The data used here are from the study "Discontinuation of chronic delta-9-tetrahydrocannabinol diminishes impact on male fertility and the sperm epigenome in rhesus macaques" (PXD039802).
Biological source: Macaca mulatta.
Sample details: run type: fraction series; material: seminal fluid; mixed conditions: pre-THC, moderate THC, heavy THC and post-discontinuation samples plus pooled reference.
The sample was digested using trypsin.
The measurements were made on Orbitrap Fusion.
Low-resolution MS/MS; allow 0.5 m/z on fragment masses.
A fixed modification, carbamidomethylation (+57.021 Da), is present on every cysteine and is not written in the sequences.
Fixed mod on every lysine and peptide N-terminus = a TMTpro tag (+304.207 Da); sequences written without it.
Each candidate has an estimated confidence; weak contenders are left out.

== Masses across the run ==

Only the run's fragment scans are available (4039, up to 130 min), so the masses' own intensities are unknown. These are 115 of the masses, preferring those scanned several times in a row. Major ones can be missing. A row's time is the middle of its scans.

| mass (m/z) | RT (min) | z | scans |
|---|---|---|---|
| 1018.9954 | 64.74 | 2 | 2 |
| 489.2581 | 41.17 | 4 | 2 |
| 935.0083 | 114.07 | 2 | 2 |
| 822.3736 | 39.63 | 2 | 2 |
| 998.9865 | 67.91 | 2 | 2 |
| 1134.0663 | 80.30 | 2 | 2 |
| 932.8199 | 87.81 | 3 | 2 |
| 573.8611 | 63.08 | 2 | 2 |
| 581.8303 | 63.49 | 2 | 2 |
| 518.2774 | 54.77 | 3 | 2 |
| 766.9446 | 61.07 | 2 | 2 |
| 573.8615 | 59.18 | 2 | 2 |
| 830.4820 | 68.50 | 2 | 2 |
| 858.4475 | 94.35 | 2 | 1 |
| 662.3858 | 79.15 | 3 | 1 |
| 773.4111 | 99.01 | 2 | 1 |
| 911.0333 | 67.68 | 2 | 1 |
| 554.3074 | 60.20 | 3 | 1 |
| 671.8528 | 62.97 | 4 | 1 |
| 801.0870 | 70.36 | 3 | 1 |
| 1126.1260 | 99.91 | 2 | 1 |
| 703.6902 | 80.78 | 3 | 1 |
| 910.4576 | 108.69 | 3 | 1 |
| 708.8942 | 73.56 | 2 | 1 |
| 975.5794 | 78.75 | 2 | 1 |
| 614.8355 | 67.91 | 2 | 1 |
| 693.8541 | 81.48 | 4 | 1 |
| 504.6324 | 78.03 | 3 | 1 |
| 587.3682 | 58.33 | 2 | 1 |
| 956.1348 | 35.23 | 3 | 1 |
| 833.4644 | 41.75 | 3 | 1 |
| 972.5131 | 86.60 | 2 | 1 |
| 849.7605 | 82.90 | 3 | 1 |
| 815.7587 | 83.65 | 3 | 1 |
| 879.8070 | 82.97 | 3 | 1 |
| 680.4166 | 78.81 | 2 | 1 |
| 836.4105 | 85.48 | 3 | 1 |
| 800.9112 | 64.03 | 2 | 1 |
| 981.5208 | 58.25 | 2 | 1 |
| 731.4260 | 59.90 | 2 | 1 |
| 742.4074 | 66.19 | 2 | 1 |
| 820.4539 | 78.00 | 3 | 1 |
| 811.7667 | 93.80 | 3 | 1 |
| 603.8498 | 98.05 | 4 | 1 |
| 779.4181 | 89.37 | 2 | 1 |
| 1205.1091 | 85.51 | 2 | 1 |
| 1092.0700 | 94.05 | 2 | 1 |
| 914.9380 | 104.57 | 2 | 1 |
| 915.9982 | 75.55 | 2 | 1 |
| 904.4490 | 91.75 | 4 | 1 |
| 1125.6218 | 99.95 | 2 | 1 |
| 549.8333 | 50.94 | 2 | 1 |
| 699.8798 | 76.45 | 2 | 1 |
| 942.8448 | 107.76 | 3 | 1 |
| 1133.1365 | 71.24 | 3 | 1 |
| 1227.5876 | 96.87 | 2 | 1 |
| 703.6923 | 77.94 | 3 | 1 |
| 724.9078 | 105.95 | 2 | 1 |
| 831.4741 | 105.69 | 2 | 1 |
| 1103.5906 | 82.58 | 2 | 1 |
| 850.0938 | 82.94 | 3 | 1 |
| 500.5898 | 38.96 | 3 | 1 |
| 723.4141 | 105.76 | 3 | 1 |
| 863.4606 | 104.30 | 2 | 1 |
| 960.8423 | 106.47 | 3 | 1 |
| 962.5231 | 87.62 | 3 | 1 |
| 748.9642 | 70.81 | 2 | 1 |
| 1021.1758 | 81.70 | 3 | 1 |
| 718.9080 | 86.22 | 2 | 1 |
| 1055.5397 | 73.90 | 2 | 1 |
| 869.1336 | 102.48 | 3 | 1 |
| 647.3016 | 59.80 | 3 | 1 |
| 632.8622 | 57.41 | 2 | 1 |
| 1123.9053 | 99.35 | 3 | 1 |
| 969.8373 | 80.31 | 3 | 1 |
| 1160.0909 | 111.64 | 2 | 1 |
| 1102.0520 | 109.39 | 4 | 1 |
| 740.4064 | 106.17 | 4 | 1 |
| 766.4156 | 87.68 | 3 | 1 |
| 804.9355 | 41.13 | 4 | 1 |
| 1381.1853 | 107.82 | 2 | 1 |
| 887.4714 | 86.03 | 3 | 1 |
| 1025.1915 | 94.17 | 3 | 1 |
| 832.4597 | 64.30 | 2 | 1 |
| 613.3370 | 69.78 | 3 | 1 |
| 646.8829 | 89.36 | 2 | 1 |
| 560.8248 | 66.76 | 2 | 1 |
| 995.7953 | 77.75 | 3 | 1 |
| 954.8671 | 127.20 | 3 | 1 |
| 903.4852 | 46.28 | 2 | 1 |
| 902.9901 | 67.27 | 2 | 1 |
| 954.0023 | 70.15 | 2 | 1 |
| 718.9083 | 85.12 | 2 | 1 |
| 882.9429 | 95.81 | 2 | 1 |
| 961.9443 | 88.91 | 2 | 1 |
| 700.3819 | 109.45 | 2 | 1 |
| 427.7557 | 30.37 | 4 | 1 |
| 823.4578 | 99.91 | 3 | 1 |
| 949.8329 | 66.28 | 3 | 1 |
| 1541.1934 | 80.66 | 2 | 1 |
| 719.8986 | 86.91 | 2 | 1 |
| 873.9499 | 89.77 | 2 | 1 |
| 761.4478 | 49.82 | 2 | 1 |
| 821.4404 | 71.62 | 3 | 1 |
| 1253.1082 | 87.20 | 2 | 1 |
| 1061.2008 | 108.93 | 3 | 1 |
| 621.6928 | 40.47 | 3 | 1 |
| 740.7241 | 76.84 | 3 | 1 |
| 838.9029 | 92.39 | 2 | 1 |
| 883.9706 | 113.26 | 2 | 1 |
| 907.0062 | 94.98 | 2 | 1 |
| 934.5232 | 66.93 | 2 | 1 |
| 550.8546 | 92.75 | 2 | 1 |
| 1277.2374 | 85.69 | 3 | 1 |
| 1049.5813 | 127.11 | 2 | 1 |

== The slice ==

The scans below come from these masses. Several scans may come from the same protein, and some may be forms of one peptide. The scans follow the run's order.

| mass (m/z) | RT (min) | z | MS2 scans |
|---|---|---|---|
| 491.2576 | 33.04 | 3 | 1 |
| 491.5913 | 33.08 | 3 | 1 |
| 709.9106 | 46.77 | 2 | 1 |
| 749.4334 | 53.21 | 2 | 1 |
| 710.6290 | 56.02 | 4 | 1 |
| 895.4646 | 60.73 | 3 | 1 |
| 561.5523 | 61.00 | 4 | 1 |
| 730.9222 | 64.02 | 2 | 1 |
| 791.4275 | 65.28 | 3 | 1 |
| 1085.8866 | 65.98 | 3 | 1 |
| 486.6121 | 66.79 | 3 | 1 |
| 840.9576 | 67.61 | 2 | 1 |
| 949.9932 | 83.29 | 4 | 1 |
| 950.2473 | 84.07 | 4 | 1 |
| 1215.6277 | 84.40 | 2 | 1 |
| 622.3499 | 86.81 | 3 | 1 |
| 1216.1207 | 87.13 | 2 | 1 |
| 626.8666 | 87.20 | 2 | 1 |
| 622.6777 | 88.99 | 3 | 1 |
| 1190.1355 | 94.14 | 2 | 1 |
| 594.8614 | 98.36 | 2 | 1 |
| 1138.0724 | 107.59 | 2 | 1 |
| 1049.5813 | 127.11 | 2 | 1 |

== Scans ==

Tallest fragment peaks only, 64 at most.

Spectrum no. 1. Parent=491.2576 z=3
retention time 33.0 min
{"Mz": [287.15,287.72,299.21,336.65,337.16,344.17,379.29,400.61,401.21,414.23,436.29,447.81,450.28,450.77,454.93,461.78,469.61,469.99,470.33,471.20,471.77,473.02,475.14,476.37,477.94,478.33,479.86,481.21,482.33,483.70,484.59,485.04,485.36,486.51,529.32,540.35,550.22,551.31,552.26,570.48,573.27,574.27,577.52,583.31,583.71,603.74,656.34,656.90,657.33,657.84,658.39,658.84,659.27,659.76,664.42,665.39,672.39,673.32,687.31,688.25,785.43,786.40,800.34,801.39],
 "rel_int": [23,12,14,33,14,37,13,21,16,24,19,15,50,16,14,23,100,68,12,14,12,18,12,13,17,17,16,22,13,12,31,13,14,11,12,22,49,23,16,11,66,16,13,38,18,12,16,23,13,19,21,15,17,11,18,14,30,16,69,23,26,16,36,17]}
What it could be: {"MHVLHCQSR": "high"}
Annotated peaks: y5 (687.31), b2 (573.27), y7 2+ (450.28), y4 (550.22), y5 2+ (344.17), y6 (800.34), b3 2+ (336.65), b3 (672.39), b4 (785.43), y4 isotope (551.31), b2 2+ (287.15), b5 2+ (461.78), y5 isotope (688.25), b1 (436.29), y6 isotope (801.39), b3 isotope (673.32), b2 isotope (574.27), b4 isotope (786.40)

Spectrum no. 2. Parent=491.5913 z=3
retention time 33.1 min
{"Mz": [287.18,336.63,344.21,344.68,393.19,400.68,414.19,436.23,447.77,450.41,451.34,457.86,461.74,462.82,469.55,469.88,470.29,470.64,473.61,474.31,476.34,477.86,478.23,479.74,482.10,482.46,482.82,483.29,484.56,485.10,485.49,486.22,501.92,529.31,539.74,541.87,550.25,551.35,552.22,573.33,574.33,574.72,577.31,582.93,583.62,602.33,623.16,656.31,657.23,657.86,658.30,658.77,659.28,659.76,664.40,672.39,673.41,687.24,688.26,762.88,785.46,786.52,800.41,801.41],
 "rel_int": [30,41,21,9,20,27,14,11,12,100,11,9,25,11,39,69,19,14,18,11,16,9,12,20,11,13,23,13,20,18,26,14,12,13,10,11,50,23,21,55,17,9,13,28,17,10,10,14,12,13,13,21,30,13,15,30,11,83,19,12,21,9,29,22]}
What it could be: {"MHVLHCQSR picked at isotope +1": "very high"}
Annotated peaks: y7 2+ (450.41), y5 (687.24), b2 (573.33), y4 (550.25), b3 2+ (336.63), b2 2+ (287.18), b3 (672.39), y6 (800.41), y6 2+ (400.68), b5 2+ (461.74), y4 isotope (551.35), b4 (785.46), y5 2+ (344.21), y5 isotope (688.26), b2 isotope (574.33), b6 2+ (541.87), b1 (436.23), b3 isotope (673.41), b4 isotope (786.52)

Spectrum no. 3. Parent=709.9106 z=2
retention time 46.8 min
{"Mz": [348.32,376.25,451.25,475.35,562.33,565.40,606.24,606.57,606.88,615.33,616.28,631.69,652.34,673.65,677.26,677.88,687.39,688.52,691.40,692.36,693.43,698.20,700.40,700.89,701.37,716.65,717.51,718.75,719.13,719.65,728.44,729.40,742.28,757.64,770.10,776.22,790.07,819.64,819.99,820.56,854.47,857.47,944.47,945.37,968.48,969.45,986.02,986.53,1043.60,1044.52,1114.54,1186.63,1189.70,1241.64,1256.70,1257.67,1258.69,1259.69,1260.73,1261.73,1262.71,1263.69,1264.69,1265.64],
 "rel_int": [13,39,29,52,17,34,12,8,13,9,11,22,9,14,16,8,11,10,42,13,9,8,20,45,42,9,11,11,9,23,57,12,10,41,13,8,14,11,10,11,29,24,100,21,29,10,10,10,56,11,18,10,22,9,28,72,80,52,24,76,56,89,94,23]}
What it could be: {"AVSEYNK": "very high"}
Annotated peaks: y5 (944.47), y3 (728.44), y6 (1043.60), b2 (475.35), p-H2O 2+ (700.89), b4 (691.40), b1 (376.25), y2 (565.40), b6 (968.48), b5 (854.47), y1 (451.25), y4 (857.47), y5 isotope (945.37), b3 (562.33), a1 (348.32), b4 isotope (692.36), y3 isotope (729.40), y6 isotope (1044.52), b6 isotope (969.45)

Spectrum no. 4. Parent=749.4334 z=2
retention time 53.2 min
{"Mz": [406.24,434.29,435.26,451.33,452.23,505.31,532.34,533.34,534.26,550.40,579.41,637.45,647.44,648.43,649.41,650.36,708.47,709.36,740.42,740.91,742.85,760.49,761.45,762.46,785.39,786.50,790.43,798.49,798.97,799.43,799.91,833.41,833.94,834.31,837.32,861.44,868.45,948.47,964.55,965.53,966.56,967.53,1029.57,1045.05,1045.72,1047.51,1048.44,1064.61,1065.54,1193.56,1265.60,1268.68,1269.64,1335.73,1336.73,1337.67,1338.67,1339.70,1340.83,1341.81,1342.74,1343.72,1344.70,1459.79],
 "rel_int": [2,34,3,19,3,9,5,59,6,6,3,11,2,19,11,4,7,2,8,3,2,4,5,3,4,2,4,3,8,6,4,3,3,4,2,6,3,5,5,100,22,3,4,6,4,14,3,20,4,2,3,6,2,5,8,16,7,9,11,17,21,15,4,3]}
What it could be: {"EVPCASVK": "very high"}
Annotated peaks: y6 (965.53), b2 (533.34), b1 (434.29), y6 isotope (966.56), y7 (1064.61), y1 (451.33), b7 (1047.51), y3 (637.45), a2 (505.31), p-H2O 2+ (740.42), y4 (708.47), y2 (550.40), b5 (861.44), b2 isotope (534.26), y2-H2O (532.34), b6 (948.47), b7-H2O (1029.57), b4 (790.43), y7 isotope (1065.54), y1 isotope (452.23), b1 isotope (435.26), b7 isotope (1048.44), y5 (868.45), a1 (406.24), y4 isotope (709.36)

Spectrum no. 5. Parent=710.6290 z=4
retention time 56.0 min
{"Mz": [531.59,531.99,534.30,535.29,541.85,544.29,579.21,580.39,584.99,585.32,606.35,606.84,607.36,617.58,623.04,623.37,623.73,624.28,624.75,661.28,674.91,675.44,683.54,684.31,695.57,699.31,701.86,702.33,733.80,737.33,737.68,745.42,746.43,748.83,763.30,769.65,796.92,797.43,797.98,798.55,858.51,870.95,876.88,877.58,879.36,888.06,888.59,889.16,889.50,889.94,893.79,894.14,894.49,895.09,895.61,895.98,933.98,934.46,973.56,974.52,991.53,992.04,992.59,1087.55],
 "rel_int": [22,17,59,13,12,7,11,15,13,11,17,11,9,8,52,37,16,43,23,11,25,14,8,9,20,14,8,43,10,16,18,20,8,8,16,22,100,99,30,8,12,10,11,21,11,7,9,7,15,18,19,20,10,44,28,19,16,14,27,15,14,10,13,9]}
What it could be: {"TQPNLDNCPFHEQPHLKR": "very high"}
Annotated peaks: y10 2+ (796.92), b2 (534.30), y12 3+ (623.04), b6 (973.56), b4 (745.42), y12 2+ (933.98), b6 isotope (974.52), y13 2+ (991.53), b2 isotope (535.29), b5 (858.51), y11 2+ (876.88), b12 2+ (879.36), b7 (1087.55), b7 2+ (544.29), b17 3+ (889.16)

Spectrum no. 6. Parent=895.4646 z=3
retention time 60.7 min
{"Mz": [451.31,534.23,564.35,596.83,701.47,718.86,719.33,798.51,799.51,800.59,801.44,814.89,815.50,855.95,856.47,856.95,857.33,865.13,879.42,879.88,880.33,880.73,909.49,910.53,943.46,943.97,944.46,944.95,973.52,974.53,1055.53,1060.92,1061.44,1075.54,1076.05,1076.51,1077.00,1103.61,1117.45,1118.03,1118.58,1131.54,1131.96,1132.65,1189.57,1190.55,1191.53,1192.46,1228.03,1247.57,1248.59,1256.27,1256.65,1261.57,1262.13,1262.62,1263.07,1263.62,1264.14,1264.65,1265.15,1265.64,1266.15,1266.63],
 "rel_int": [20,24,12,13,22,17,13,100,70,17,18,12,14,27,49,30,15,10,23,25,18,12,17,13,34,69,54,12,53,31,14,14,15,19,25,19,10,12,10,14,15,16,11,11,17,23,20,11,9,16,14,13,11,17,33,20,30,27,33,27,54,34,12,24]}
Compared with scan 5, the neutral mass is about 155.11 Da lighter. Shared peaks include scan 5's b2 and b6. Moved by the same mass, divided by the ion's charge: that scan's y12 2+ to 856.47 (y11 2+ here).
What it could be: {"TQPNLDN(+0.98)CPFHEQPHLK": "low", "TQPN(+0.98)LDNCPFHEQPHLK": "very low", "TQ(+0.98)PNLDNCPFHEQPHLK": "very low"}
The peaks do not settle the modification site.
Annotated peaks for the first candidate: y4 (798.51), b13 2+ (943.97), b6 (973.52), y11 2+ (856.47), b6 isotope (974.53), y15 2+ (1076.05), b12 2+ (879.88), b2 (534.23), y3 (701.47), y1 (451.31), y5-NH3 (909.49), y9 2+ (718.86), b15 2+ (1060.92), y6 (1055.53), b11 2+ (815.50), y5-NH3 isotope (910.53), y2 (564.35), b16 2+ (1117.45)

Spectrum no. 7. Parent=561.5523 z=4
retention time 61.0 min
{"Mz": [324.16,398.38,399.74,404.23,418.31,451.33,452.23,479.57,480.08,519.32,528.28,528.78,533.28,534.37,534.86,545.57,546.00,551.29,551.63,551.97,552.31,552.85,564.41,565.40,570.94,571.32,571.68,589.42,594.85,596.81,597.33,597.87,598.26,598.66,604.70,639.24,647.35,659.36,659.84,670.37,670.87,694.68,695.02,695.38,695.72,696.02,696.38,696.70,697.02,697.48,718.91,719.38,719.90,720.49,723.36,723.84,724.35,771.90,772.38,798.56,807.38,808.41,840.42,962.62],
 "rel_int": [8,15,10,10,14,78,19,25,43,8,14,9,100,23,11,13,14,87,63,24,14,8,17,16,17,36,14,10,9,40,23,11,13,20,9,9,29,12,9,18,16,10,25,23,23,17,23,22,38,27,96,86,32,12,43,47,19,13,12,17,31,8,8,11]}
What it could be: {"LDNCPFHEQPHLK": "very high"}
Annotated peaks: b2 (533.28), y9 2+ (718.91), y1 (451.33), b9 2+ (723.36), y7 2+ (596.81), y11 3+ (571.32), b4 (807.38), b3 (647.35), b2 isotope (534.37), y1 isotope (452.23), y8 2+ (670.37), y2 (564.41), y4 (798.56), y6 2+ (528.28), b1 (418.31), b10 2+ (771.90), b8 2+ (659.36), b7 2+ (594.85), b4 isotope (808.41), b11 2+ (840.42), y6-H2O 2+ (519.32)

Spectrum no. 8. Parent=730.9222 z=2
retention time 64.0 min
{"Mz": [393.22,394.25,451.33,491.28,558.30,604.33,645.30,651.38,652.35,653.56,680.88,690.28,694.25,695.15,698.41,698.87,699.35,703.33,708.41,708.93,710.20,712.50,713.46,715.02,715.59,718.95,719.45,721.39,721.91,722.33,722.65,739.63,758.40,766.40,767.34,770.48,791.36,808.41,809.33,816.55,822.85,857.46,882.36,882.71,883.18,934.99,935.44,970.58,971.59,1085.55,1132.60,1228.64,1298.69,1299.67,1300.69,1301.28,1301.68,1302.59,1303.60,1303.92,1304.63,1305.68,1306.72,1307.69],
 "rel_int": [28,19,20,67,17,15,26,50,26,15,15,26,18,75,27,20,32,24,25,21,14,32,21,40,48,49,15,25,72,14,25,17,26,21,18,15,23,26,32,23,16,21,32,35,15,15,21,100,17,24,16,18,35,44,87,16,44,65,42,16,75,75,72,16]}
What it could be: {"ADLVLSTQPGR": "very high"}
Annotated peaks: y9 (970.58), p-H2O 2+ (721.91), b2 (491.28), y7 (758.40), y6 (645.30), y10 (1085.55), b4 (703.33), b5 (816.55), y8 (857.46), y5 (558.30), y9 isotope (971.59), b8 (1132.60), b3 (604.33)

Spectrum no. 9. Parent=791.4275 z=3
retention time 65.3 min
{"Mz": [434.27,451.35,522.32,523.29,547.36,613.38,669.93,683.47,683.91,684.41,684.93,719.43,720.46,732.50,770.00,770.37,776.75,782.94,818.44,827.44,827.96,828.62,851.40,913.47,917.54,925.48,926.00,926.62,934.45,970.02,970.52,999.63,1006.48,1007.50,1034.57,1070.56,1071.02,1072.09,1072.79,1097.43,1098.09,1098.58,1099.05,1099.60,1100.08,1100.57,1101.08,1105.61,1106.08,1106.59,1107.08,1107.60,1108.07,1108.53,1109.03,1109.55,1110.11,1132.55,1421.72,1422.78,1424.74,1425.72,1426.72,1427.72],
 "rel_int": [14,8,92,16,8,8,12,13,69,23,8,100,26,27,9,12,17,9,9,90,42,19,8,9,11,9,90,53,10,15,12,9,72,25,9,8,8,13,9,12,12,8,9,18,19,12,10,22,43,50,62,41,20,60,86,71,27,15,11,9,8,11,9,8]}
What it could be: {"EIGDTNKPGNTDFSIR": "very high"}
Annotated peaks: b4 (719.43), y4 (522.32), b12 2+ (926.00), y12 2+ (827.44), y9 (1006.48), b7 2+ (683.91), b8 2+ (732.50), b4 isotope (720.46), y9 isotope (1007.50), b15 2+ (1100.08), y4 isotope (523.29), y15 2+ (970.02), b1 (434.27), b6 (934.45), y14 2+ (913.47), b13 2+ (999.63), b10 2+ or y12-H2O 2+ (818.44), b2 (547.36)

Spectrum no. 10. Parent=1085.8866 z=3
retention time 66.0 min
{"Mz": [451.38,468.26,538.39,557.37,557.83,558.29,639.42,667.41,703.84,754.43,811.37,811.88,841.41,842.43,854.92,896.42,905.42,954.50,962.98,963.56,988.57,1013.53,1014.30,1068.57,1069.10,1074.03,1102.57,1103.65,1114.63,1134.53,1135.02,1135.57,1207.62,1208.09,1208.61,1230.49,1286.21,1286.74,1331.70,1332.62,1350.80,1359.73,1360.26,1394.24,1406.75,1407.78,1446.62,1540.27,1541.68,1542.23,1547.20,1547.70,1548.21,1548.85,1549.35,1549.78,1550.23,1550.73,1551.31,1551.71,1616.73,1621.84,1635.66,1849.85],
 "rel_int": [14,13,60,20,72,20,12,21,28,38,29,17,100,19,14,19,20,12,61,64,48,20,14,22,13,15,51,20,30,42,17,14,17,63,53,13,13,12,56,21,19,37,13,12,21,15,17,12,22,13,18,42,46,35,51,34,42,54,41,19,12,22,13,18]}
What it could be: {"YKVDYESQSTDTQNFSSESK": "very high"}
Annotated peaks: y5 (841.41), b4 2+ (557.83), b15 2+ (1208.09), b11 2+ (962.98), y2 (538.39), y9 (1331.70), y7 (1102.57), y6 (988.57), b14 2+ (1134.53), y11 (1547.70), y4 (754.43), b18 2+ (1359.73), b4 (1114.63), b8 2+ (811.37), b6 2+ (703.84), b13-H2O 2+ (1068.57), b8 (1621.84), y9 isotope (1332.62), y3 (667.41), b6 (1406.75), y7 isotope (1103.65), b12 2+ (1013.53), b10 2+ (905.42), b18-H2O 2+ (1350.80), y5 isotope (842.43), y14 (1849.85), y10 (1446.62), b6 isotope (1407.78), b9 2+ (854.92), y1 (451.38), y8 (1230.49), b1 (468.26), b17-H2O 2+ (1286.21), b19-H2O 2+ (1394.24), y12-H2O (1616.73), b5 2+ (639.42)

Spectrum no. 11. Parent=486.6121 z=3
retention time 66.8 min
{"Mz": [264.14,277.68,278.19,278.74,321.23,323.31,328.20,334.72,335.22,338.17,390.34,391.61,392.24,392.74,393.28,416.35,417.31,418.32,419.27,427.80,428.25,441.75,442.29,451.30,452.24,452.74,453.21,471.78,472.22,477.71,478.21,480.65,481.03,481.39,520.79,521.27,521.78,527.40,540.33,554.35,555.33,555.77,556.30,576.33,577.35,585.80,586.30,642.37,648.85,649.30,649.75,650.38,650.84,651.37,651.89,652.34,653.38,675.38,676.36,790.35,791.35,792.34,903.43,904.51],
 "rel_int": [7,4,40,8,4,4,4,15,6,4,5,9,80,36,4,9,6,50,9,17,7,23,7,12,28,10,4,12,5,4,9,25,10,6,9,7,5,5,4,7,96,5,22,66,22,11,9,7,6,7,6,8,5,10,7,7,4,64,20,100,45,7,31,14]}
What it could be: {"IHLDVCQLR": "very high"}
Annotated peaks: y6 (790.35), b2 (555.33), b4 2+ (392.24), y4 (576.33), y5 (675.38), b1 (418.32), y6 isotope (791.35), b2 2+ (278.19), y7 (903.43), y7 2+ (452.24), p-H2O 3+ (480.65), b5 2+ (441.75), y4 isotope (577.35), y5 isotope (676.36), b3 2+ (334.72), y7 isotope (904.51), b7 2+ (585.80), b1 isotope (419.27), y3 (416.35), y8 2+ (520.79), b8 2+ (642.37), a2 (527.40), a1 (390.34), y5 2+ (338.17)

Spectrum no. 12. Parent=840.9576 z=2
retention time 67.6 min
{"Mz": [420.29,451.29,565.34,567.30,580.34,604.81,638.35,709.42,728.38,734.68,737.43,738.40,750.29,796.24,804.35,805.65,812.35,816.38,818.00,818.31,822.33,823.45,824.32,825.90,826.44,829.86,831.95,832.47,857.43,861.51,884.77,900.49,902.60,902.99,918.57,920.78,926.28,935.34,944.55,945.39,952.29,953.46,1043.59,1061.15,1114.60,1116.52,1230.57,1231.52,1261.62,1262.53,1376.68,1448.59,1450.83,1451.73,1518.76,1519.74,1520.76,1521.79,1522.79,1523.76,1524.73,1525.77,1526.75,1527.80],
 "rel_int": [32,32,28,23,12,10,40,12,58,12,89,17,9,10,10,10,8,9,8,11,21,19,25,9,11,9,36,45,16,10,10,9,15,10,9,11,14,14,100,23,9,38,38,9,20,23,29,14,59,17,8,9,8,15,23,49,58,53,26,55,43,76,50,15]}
Against scan 3, this peptide measures about 262.09 Da heavier. The peaks in common include scan 3's y1, y2, y3, y4, y5 and y6. Moved by the same mass: that scan's b1 to 638.35 (b3 here), b2 to 737.43 (b4 here), b3 to 824.32 (b5 here), b4 to 953.46 (b6 here), b5 to 1116.52 (b7 here).
What it could be: {"DFAVSEYNK": "very high"}
Annotated peaks: y5 (944.55), b4 (737.43), y8 (1261.62), y3 (728.38), b3 (638.35), y6 (1043.59), b6 (953.46), p-H2O 2+ (831.95), y1 (451.29), b1 (420.29), b8 (1230.57), y2 (565.34), b5 (824.32), b7 (1116.52), b2 (567.30), y5 isotope (945.39), y7 (1114.60), b4 isotope (738.40), y8 isotope (1262.53), y4 (857.43), b8 isotope (1231.52), a4 (709.42)

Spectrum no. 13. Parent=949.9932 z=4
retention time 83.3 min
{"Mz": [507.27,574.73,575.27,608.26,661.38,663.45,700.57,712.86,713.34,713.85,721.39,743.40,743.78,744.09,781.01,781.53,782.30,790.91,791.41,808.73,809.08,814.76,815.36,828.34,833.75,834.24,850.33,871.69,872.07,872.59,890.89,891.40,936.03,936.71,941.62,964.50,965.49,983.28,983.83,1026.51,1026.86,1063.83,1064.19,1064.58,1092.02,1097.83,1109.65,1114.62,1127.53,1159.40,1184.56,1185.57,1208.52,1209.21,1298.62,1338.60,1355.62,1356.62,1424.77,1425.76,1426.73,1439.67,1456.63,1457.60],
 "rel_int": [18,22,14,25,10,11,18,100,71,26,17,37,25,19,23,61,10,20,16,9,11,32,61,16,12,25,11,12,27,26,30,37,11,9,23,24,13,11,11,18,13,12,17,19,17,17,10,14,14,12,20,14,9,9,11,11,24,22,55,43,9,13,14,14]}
What it could be: {"RPSCDIDKPPPNIELTGNGYNELTGQFR": "very high"}
Annotated peaks: b15 3+ (781.53), b14 3+ (743.40), b16 3+ (814.76), y5 (608.26), y12 (1355.62), y8 (964.50), y12 isotope (1356.62), b7 2+ (574.73), b8 2+ (790.91), y10 (1184.56), y4 (507.27), y6 (721.39), y13 (1456.63), b14 2+ (1114.62), y9 (1127.53), y13 isotope (1457.60), y10 isotope (1185.57), y13-NH3 or y23 2+ (1439.67), y8 isotope (965.49), y11 (1298.62), y12-NH3 (1338.60), y7 or y15 2+ (850.33), b11 2+ (936.71)

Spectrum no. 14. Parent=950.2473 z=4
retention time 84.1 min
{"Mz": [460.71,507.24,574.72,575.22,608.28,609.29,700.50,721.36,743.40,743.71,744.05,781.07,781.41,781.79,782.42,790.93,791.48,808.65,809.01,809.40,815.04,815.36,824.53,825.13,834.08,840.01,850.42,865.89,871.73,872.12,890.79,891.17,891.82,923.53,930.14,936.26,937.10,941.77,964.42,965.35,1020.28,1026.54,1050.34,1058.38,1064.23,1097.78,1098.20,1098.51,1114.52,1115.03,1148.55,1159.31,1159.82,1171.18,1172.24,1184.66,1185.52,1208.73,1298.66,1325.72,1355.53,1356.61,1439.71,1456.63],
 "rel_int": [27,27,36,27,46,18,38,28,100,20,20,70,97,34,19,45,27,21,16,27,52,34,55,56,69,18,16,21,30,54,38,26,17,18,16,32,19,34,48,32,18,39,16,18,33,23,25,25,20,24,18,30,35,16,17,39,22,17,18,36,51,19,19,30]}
What it could be: {"RPSCDIDKPPPNIELTGNGYNELTGQFR picked at isotope +1": "high"}
Annotated peaks: b14 3+ (743.40), b15 3+ (781.41), b17 3+ (834.08), b18 3+ (872.12), b16 3+ (815.04), y12 (1355.53), y8 (964.42), y5 (608.28), b8 2+ (790.93), b22 3+ (1026.54), y10 (1184.66), b19 3+ (890.79), b7 2+ (574.72), b23 3+ (1064.23), y8 isotope (965.35), b26 3+ (1159.31), y13 (1456.63), y6 (721.36), y4 (507.24), b5 2+ (460.71), b14 2+ (1115.03), b24 3+ (1097.78), y10 isotope (1185.52), y12 isotope (1356.61), y23 2+ or y13-NH3 (1439.71), b7 (1148.55), y5 isotope (609.29), y11 (1298.66), b15 2+ (1171.18), y7 (850.42), b13 2+ (1050.34)

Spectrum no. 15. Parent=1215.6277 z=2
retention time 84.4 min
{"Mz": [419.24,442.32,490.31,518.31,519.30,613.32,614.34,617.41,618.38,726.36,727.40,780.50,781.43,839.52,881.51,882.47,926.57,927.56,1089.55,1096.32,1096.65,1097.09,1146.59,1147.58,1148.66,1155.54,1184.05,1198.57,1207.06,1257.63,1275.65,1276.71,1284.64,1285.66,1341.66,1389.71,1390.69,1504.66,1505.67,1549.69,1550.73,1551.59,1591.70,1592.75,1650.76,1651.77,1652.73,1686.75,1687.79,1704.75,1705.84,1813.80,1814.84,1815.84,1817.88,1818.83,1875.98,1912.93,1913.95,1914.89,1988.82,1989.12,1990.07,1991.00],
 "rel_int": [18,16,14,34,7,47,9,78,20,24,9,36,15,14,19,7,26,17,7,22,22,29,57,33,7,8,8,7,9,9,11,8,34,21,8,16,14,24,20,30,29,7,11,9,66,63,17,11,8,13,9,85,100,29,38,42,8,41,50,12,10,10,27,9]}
What it could be: {"NVVYTCNEGYSLIGNPVAR": "very high"}
Annotated peaks: y16 isotope (1814.84), y16 (1813.80), b3 (617.41), y15 (1650.76), y15 isotope (1651.77), y11 (1146.59), y17 isotope (1913.95), y6 (613.32), b13 isotope (1818.83), y17 (1912.93), b13 (1817.88), b4 (780.50), b8 (1284.64), b2 (518.31), y11 isotope (1147.58), y14 (1549.69), y14 isotope (1550.73), y9 (926.57), b10 (1504.66), y7 (726.36), b8 isotope (1285.66), b3 isotope (618.38), b10 isotope (1505.67), b5 (881.51), b1 (419.24), y9 isotope (927.56), y13 (1389.71), y4 (442.32), b4 isotope (781.43), y8 (839.52), y13 isotope (1390.69), a2 (490.31), b12 (1704.75), b12-H2O (1686.75), b11 (1591.70), y12 (1275.65), b15 (1988.82), y6 isotope (614.34), y12-H2O (1257.63), y7 isotope (727.40), b12 isotope (1705.84), b11 isotope (1592.75), b9 (1341.66), b7 (1155.54), y12 isotope (1276.71), y10 (1089.55), b5 isotope (882.47), b2 isotope (519.30)

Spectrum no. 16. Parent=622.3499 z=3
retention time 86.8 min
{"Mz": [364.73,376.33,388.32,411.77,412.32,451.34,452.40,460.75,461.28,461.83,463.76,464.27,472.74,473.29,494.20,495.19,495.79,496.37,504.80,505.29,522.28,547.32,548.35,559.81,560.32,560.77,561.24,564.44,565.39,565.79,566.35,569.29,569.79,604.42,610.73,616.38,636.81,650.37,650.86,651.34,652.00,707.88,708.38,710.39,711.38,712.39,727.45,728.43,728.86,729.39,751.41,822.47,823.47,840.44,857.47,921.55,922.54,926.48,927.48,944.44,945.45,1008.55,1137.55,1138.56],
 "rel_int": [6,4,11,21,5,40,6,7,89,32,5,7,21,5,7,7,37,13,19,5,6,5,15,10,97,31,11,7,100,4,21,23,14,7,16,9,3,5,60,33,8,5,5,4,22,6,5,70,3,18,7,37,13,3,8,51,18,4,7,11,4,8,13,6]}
Compared with scan 12, the neutral mass is about 184.13 Da heavier. Shared peaks include that scan's y1, y2, y3, y4 and y5. Shifted by that mass: that scan's b1 to 604.42 (b3 here), b2 to 751.41 (b4 here), b3 to 822.47 (b5 here), b4 to 921.55 (b6 here), b5 to 1008.55 (b7 here).
What it could be: {"ALDFAVSEYNK": "very high"}
Annotated peaks: y2 (565.39), b8-H2O 2+ (560.32), b6 2+ or a2 (461.28), y3 (728.43), b9 2+ (650.86), b6 (921.55), y1 (451.34), b5 (822.47), b7-H2O 2+ (495.79), b8 2+ (569.29), y3-NH3 (711.38), b5 2+ (411.77), y5 2+ (472.74), b7 2+ (504.80), b6 isotope (922.54), y2-NH3 (548.35), b5 isotope (823.47), b8 (1137.55), y5 (944.44), p-H2O 3+ (616.38), b7 (1008.55), y4 (857.47), y5-NH3 (927.48), b4 (751.41), b3 (604.42), y3 2+ (364.73), y3-NH3 isotope (712.39), y6 2+ (522.28), b8 isotope (1138.56), b10 2+ (707.88), y5-H2O 2+ (463.76), y2-H2O (547.32), y3-H2O (710.39), y5 isotope (945.45), y5-H2O (926.48), b1 (376.33), y4-NH3 (840.44)

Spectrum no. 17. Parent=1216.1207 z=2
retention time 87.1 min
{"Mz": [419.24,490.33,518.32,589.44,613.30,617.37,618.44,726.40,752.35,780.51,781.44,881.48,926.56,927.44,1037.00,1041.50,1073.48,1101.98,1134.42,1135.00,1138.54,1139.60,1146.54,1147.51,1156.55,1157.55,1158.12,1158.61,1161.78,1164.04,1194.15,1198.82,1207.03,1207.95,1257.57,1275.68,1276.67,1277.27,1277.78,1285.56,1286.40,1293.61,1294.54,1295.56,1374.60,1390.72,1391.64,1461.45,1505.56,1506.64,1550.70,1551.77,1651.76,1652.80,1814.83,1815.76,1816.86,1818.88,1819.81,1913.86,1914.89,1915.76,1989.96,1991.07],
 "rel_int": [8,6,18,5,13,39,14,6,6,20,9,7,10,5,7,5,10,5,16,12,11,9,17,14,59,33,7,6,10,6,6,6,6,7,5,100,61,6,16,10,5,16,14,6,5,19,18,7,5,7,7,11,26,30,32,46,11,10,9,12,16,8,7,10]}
Relative to scan 15, the neutral mass is about 0.99 Da heavier. Recurring here: that scan's b3, b4, b5, y6, y7, y9, y11 and y12.
What it could be: {"NVVYTCN(+0.98)EGYSLIGNPVAR": "very high"}
Annotated peaks: y12 (1275.68), y12 isotope (1276.67), b7 (1156.55), b3 (617.37), b7 isotope (1157.55), y16 (1814.83), y15 isotope (1652.80), y15 (1651.76), b4 (780.51), y13 (1390.72), y13 isotope (1391.64), b2 (518.32), y11 (1146.54), y17 isotope (1914.89), b3 isotope (618.44), y11 isotope (1147.51), y6 (613.30), y17 (1913.86), b7-H2O (1138.54), b8 (1285.56), y9 (926.56), b13 (1818.88), b15 isotope (1991.07), b13 isotope (1819.81), b4 isotope (781.44), b1 (419.24), b15 (1989.96), y14 (1550.70), b5 (881.48), p-H2O 2+ (1207.03), a2 (490.33), y7 (726.40), a4 (752.35), a3 (589.44), b6 (1041.50), y9 isotope (927.44), b8 isotope (1286.40), b10 (1505.56)

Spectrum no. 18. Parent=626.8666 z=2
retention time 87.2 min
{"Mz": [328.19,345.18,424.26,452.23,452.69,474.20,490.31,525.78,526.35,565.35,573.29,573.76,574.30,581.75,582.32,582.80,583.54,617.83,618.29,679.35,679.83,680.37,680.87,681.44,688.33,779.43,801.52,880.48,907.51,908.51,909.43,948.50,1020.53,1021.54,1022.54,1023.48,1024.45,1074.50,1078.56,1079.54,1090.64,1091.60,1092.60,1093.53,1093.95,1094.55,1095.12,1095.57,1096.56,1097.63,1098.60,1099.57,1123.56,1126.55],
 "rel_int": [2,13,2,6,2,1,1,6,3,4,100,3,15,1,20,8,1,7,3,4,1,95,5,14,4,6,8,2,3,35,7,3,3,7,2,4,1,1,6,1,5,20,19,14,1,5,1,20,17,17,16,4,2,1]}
What it could be: {"FLDVELGR": "very high"}
Annotated peaks: y5 (573.29), b3 (680.37), b5 (908.51), y3 (345.18), y7 (801.52), b5 isotope (909.43), b6 (1021.54), p-H2O 2+ (617.83), b7 (1078.56), b4 (779.43), b1 (452.23), y6 (688.33), b2 (565.35), b6 isotope (1022.54), y3-NH3 (328.19), a1 (424.26), b7 isotope (1079.54)

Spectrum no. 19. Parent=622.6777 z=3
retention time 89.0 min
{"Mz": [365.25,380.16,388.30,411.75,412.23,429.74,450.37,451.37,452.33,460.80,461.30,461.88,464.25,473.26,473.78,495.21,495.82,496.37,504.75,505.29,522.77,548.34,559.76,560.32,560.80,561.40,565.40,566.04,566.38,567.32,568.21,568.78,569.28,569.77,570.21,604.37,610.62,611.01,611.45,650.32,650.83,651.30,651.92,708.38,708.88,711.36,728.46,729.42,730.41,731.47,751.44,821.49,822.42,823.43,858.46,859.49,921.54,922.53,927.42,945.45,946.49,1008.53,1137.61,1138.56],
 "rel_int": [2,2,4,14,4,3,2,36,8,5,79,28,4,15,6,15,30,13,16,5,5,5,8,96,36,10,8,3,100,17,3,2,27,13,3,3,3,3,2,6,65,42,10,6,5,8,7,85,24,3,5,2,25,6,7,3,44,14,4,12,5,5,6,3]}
Compared with scan 16, this peptide measures about 0.98 Da heavier. Shared peaks include that scan's b6, b7, b7 2+, b8, b8 2+, b9 2+, y1 and y6 2+.
What it could be: {"ALDFAVSEYN(+0.98)K": "very high"}
Annotated peaks: y2 (566.38), b8-H2O 2+ (560.32), y3 (729.42), a2 or b6 2+ (461.30), b9 2+ (650.83), b6 (921.54), y1 (451.37), b7-H2O 2+ (495.82), b8 2+ (569.28), b5 (822.42), y3 isotope (730.41), y2 isotope (567.32), b7 2+ (504.75), y5 2+ (473.26), b6 isotope (922.53), b5 2+ (411.75), y5 (945.45), y3-H2O (711.36), y4 (858.46), b5 isotope (823.43), b10 2+ (708.38), b8 (1137.61), y5 isotope (946.49), b7 (1008.53), b4 (751.44), y2-H2O (548.34), y6 2+ (522.77), b3 (604.37), y4 isotope (859.49), b8 isotope (1138.56), y4 2+ (429.74), y3 2+ (365.25)

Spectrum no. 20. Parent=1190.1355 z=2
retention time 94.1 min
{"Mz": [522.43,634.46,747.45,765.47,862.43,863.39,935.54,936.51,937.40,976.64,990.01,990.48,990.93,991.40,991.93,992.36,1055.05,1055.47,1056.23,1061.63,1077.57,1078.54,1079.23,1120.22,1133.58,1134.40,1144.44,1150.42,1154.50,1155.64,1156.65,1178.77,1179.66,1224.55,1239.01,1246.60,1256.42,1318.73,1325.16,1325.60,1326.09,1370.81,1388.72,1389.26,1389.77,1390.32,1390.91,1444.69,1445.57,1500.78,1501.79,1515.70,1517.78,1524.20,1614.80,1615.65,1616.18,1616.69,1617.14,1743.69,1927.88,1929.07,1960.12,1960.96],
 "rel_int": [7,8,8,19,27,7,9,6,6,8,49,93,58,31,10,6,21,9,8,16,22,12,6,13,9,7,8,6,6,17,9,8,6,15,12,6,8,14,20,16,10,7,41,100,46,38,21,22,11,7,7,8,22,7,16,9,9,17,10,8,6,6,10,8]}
What it could be: {"DLTLDQAYGYAVENAK": "very high"}
Annotated peaks: b6 (990.48), y10 (1389.77), b5 (862.43), y11 (1517.78), b10 (1444.69), y4 (765.47), y8 (1155.64), b7 (1061.63), b12 (1614.80), b8 (1224.55), y9 (1318.73), b10 isotope (1445.57), y15 (1960.12), y6 (935.54), b12 isotope (1615.65), y8 isotope (1156.65), b11 (1515.70), y15 isotope (1960.96), b3 (634.46), b5 isotope (863.39), y2 (522.43), y11-NH3 (1500.78), y11-NH3 isotope (1501.79), y6 isotope (936.51)

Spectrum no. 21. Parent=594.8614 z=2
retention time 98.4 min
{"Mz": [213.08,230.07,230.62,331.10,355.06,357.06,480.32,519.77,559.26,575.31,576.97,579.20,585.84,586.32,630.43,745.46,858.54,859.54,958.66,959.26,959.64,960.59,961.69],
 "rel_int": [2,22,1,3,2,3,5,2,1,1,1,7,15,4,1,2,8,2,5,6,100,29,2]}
What it could be: {"VILDLTPN": "very high"}
Annotated peaks: b6 (959.64), b6 isotope (960.59), y2 (230.07), p-H2O 2+ (585.84), b5 (858.54), y3 (331.10), b5 isotope (859.54), y2-NH3 (213.08), b4 (745.46), b3 (630.43)

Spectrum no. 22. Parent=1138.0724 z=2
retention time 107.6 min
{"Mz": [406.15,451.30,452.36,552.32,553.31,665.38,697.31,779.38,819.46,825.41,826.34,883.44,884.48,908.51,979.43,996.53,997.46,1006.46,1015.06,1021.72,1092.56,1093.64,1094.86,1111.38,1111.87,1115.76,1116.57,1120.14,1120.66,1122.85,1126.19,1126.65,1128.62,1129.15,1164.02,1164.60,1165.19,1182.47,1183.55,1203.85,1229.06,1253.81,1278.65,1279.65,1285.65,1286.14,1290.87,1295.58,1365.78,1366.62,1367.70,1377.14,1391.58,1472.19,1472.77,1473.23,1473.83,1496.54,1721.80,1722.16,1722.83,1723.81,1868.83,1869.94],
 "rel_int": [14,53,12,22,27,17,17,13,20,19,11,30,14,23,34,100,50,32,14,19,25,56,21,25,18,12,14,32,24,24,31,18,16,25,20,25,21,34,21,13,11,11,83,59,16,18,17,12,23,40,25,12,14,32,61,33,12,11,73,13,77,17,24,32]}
What it could be: unassigned

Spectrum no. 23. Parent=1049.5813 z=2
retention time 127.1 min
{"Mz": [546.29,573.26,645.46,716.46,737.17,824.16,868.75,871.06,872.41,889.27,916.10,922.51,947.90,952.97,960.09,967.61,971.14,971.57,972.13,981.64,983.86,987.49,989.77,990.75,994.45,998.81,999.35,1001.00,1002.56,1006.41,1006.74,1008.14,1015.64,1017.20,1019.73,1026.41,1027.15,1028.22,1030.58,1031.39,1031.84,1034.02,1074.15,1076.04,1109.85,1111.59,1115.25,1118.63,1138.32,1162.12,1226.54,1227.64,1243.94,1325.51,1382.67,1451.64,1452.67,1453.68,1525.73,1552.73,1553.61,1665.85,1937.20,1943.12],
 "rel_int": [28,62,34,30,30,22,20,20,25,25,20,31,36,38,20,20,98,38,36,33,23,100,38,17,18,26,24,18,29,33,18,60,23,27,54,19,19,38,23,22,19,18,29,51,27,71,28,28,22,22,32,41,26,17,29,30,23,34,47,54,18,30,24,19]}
What it could be: {"QIVAGVN(+0.98)YFLDVELGR": "very high"}
Annotated peaks: b7 (987.49), y9 (1111.59), y5 (573.26), y14 (1552.73), b11 (1525.73), b3 (645.46), y13 (1453.68), y10 (1226.54), b4 (716.46), y15 (1665.85), y12 (1382.67), b2 (546.29), b6 (872.41), y14 isotope (1553.61), y11 (1325.51)

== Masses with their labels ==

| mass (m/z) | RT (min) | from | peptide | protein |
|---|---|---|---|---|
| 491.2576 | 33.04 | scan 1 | MHVLHCQSR | Complement component C7 (A0A1D5Q0A8) |
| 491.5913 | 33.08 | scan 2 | MHVLHCQSR picked at isotope +1 | Complement component C7 (A0A1D5Q0A8) |
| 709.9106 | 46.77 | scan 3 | AVSEYNK | CST3 |
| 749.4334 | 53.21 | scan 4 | EVPCASVK | Complement component C7 (A0A1D5Q0A8) |
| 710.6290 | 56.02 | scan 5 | TQPNLDNCPFHEQPHLKR | CST3 |
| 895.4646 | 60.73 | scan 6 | TQPNLDN(+0.98)CPFHEQPHLK (site uncertain) | CST3 |
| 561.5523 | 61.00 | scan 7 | LDNCPFHEQPHLK | CST3 |
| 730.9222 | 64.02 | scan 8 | ADLVLSTQPGR | Amino acid transporter heavy chain SLC3A2 (G7NCR8) |
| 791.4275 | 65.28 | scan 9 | EIGDTNKPGNTDFSIR | Ig-like domain-containing protein (A0A5F8A179) |
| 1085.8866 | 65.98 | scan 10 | YKVDYESQSTDTQNFSSESK | IGFBP3 |
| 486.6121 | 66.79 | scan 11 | IHLDVCQLR | B3GALNT1 |
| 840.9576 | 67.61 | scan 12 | DFAVSEYNK | CST3 |
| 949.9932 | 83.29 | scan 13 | RPSCDIDKPPPNIELTGNGYNELTGQFR | Complement component C7 (A0A1D5Q0A8) |
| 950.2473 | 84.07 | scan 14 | RPSCDIDKPPPNIELTGNGYNELTGQFR picked at isotope +1 | Complement component C7 (A0A1D5Q0A8) |
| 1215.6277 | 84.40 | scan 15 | NVVYTCNEGYSLIGNPVAR | Complement component C7 (A0A1D5Q0A8) |
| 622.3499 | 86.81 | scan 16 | ALDFAVSEYNK | CST3 |
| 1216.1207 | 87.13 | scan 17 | NVVYTCN(+0.98)EGYSLIGNPVAR | Complement component C7 (A0A1D5Q0A8) |
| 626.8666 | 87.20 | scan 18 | FLDVELGR | CST3 |
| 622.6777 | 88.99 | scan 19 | ALDFAVSEYN(+0.98)K | CST3 |
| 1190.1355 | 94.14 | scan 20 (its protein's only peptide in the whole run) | DLTLDQAYGYAVENAK | WARS1 (rests on one peptide) |
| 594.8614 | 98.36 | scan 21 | VILDLTPN | Amino acid transporter heavy chain SLC3A2 (G7NCR8) |
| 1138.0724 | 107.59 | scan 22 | no label | - |
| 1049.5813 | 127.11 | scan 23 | QIVAGVN(+0.98)YFLDVELGR | CST3 |

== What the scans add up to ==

- Scans 1, 2, 4, 13, 14, 15 and 17: 4 peptides of Complement component C7 (C7, A0A1D5Q0A8). These scans cover residues 137-164, 442-449, 606-624 and 757-765 of its 855 residues.
- Scans 3, 5, 6, 7, 12, 16, 18, 19 and 23: 8 peptides of Cystatin-C (CST3, O19092). These scans cover residues 52-62, 81-96 and 102-119 of its 146 residues.
- Scans 8 and 21: 2 peptides of Amino acid transporter heavy chain SLC3A2 (EGK_06090, G7NCR8). These scans cover residues 335-342 and 624-634 of its 661 residues.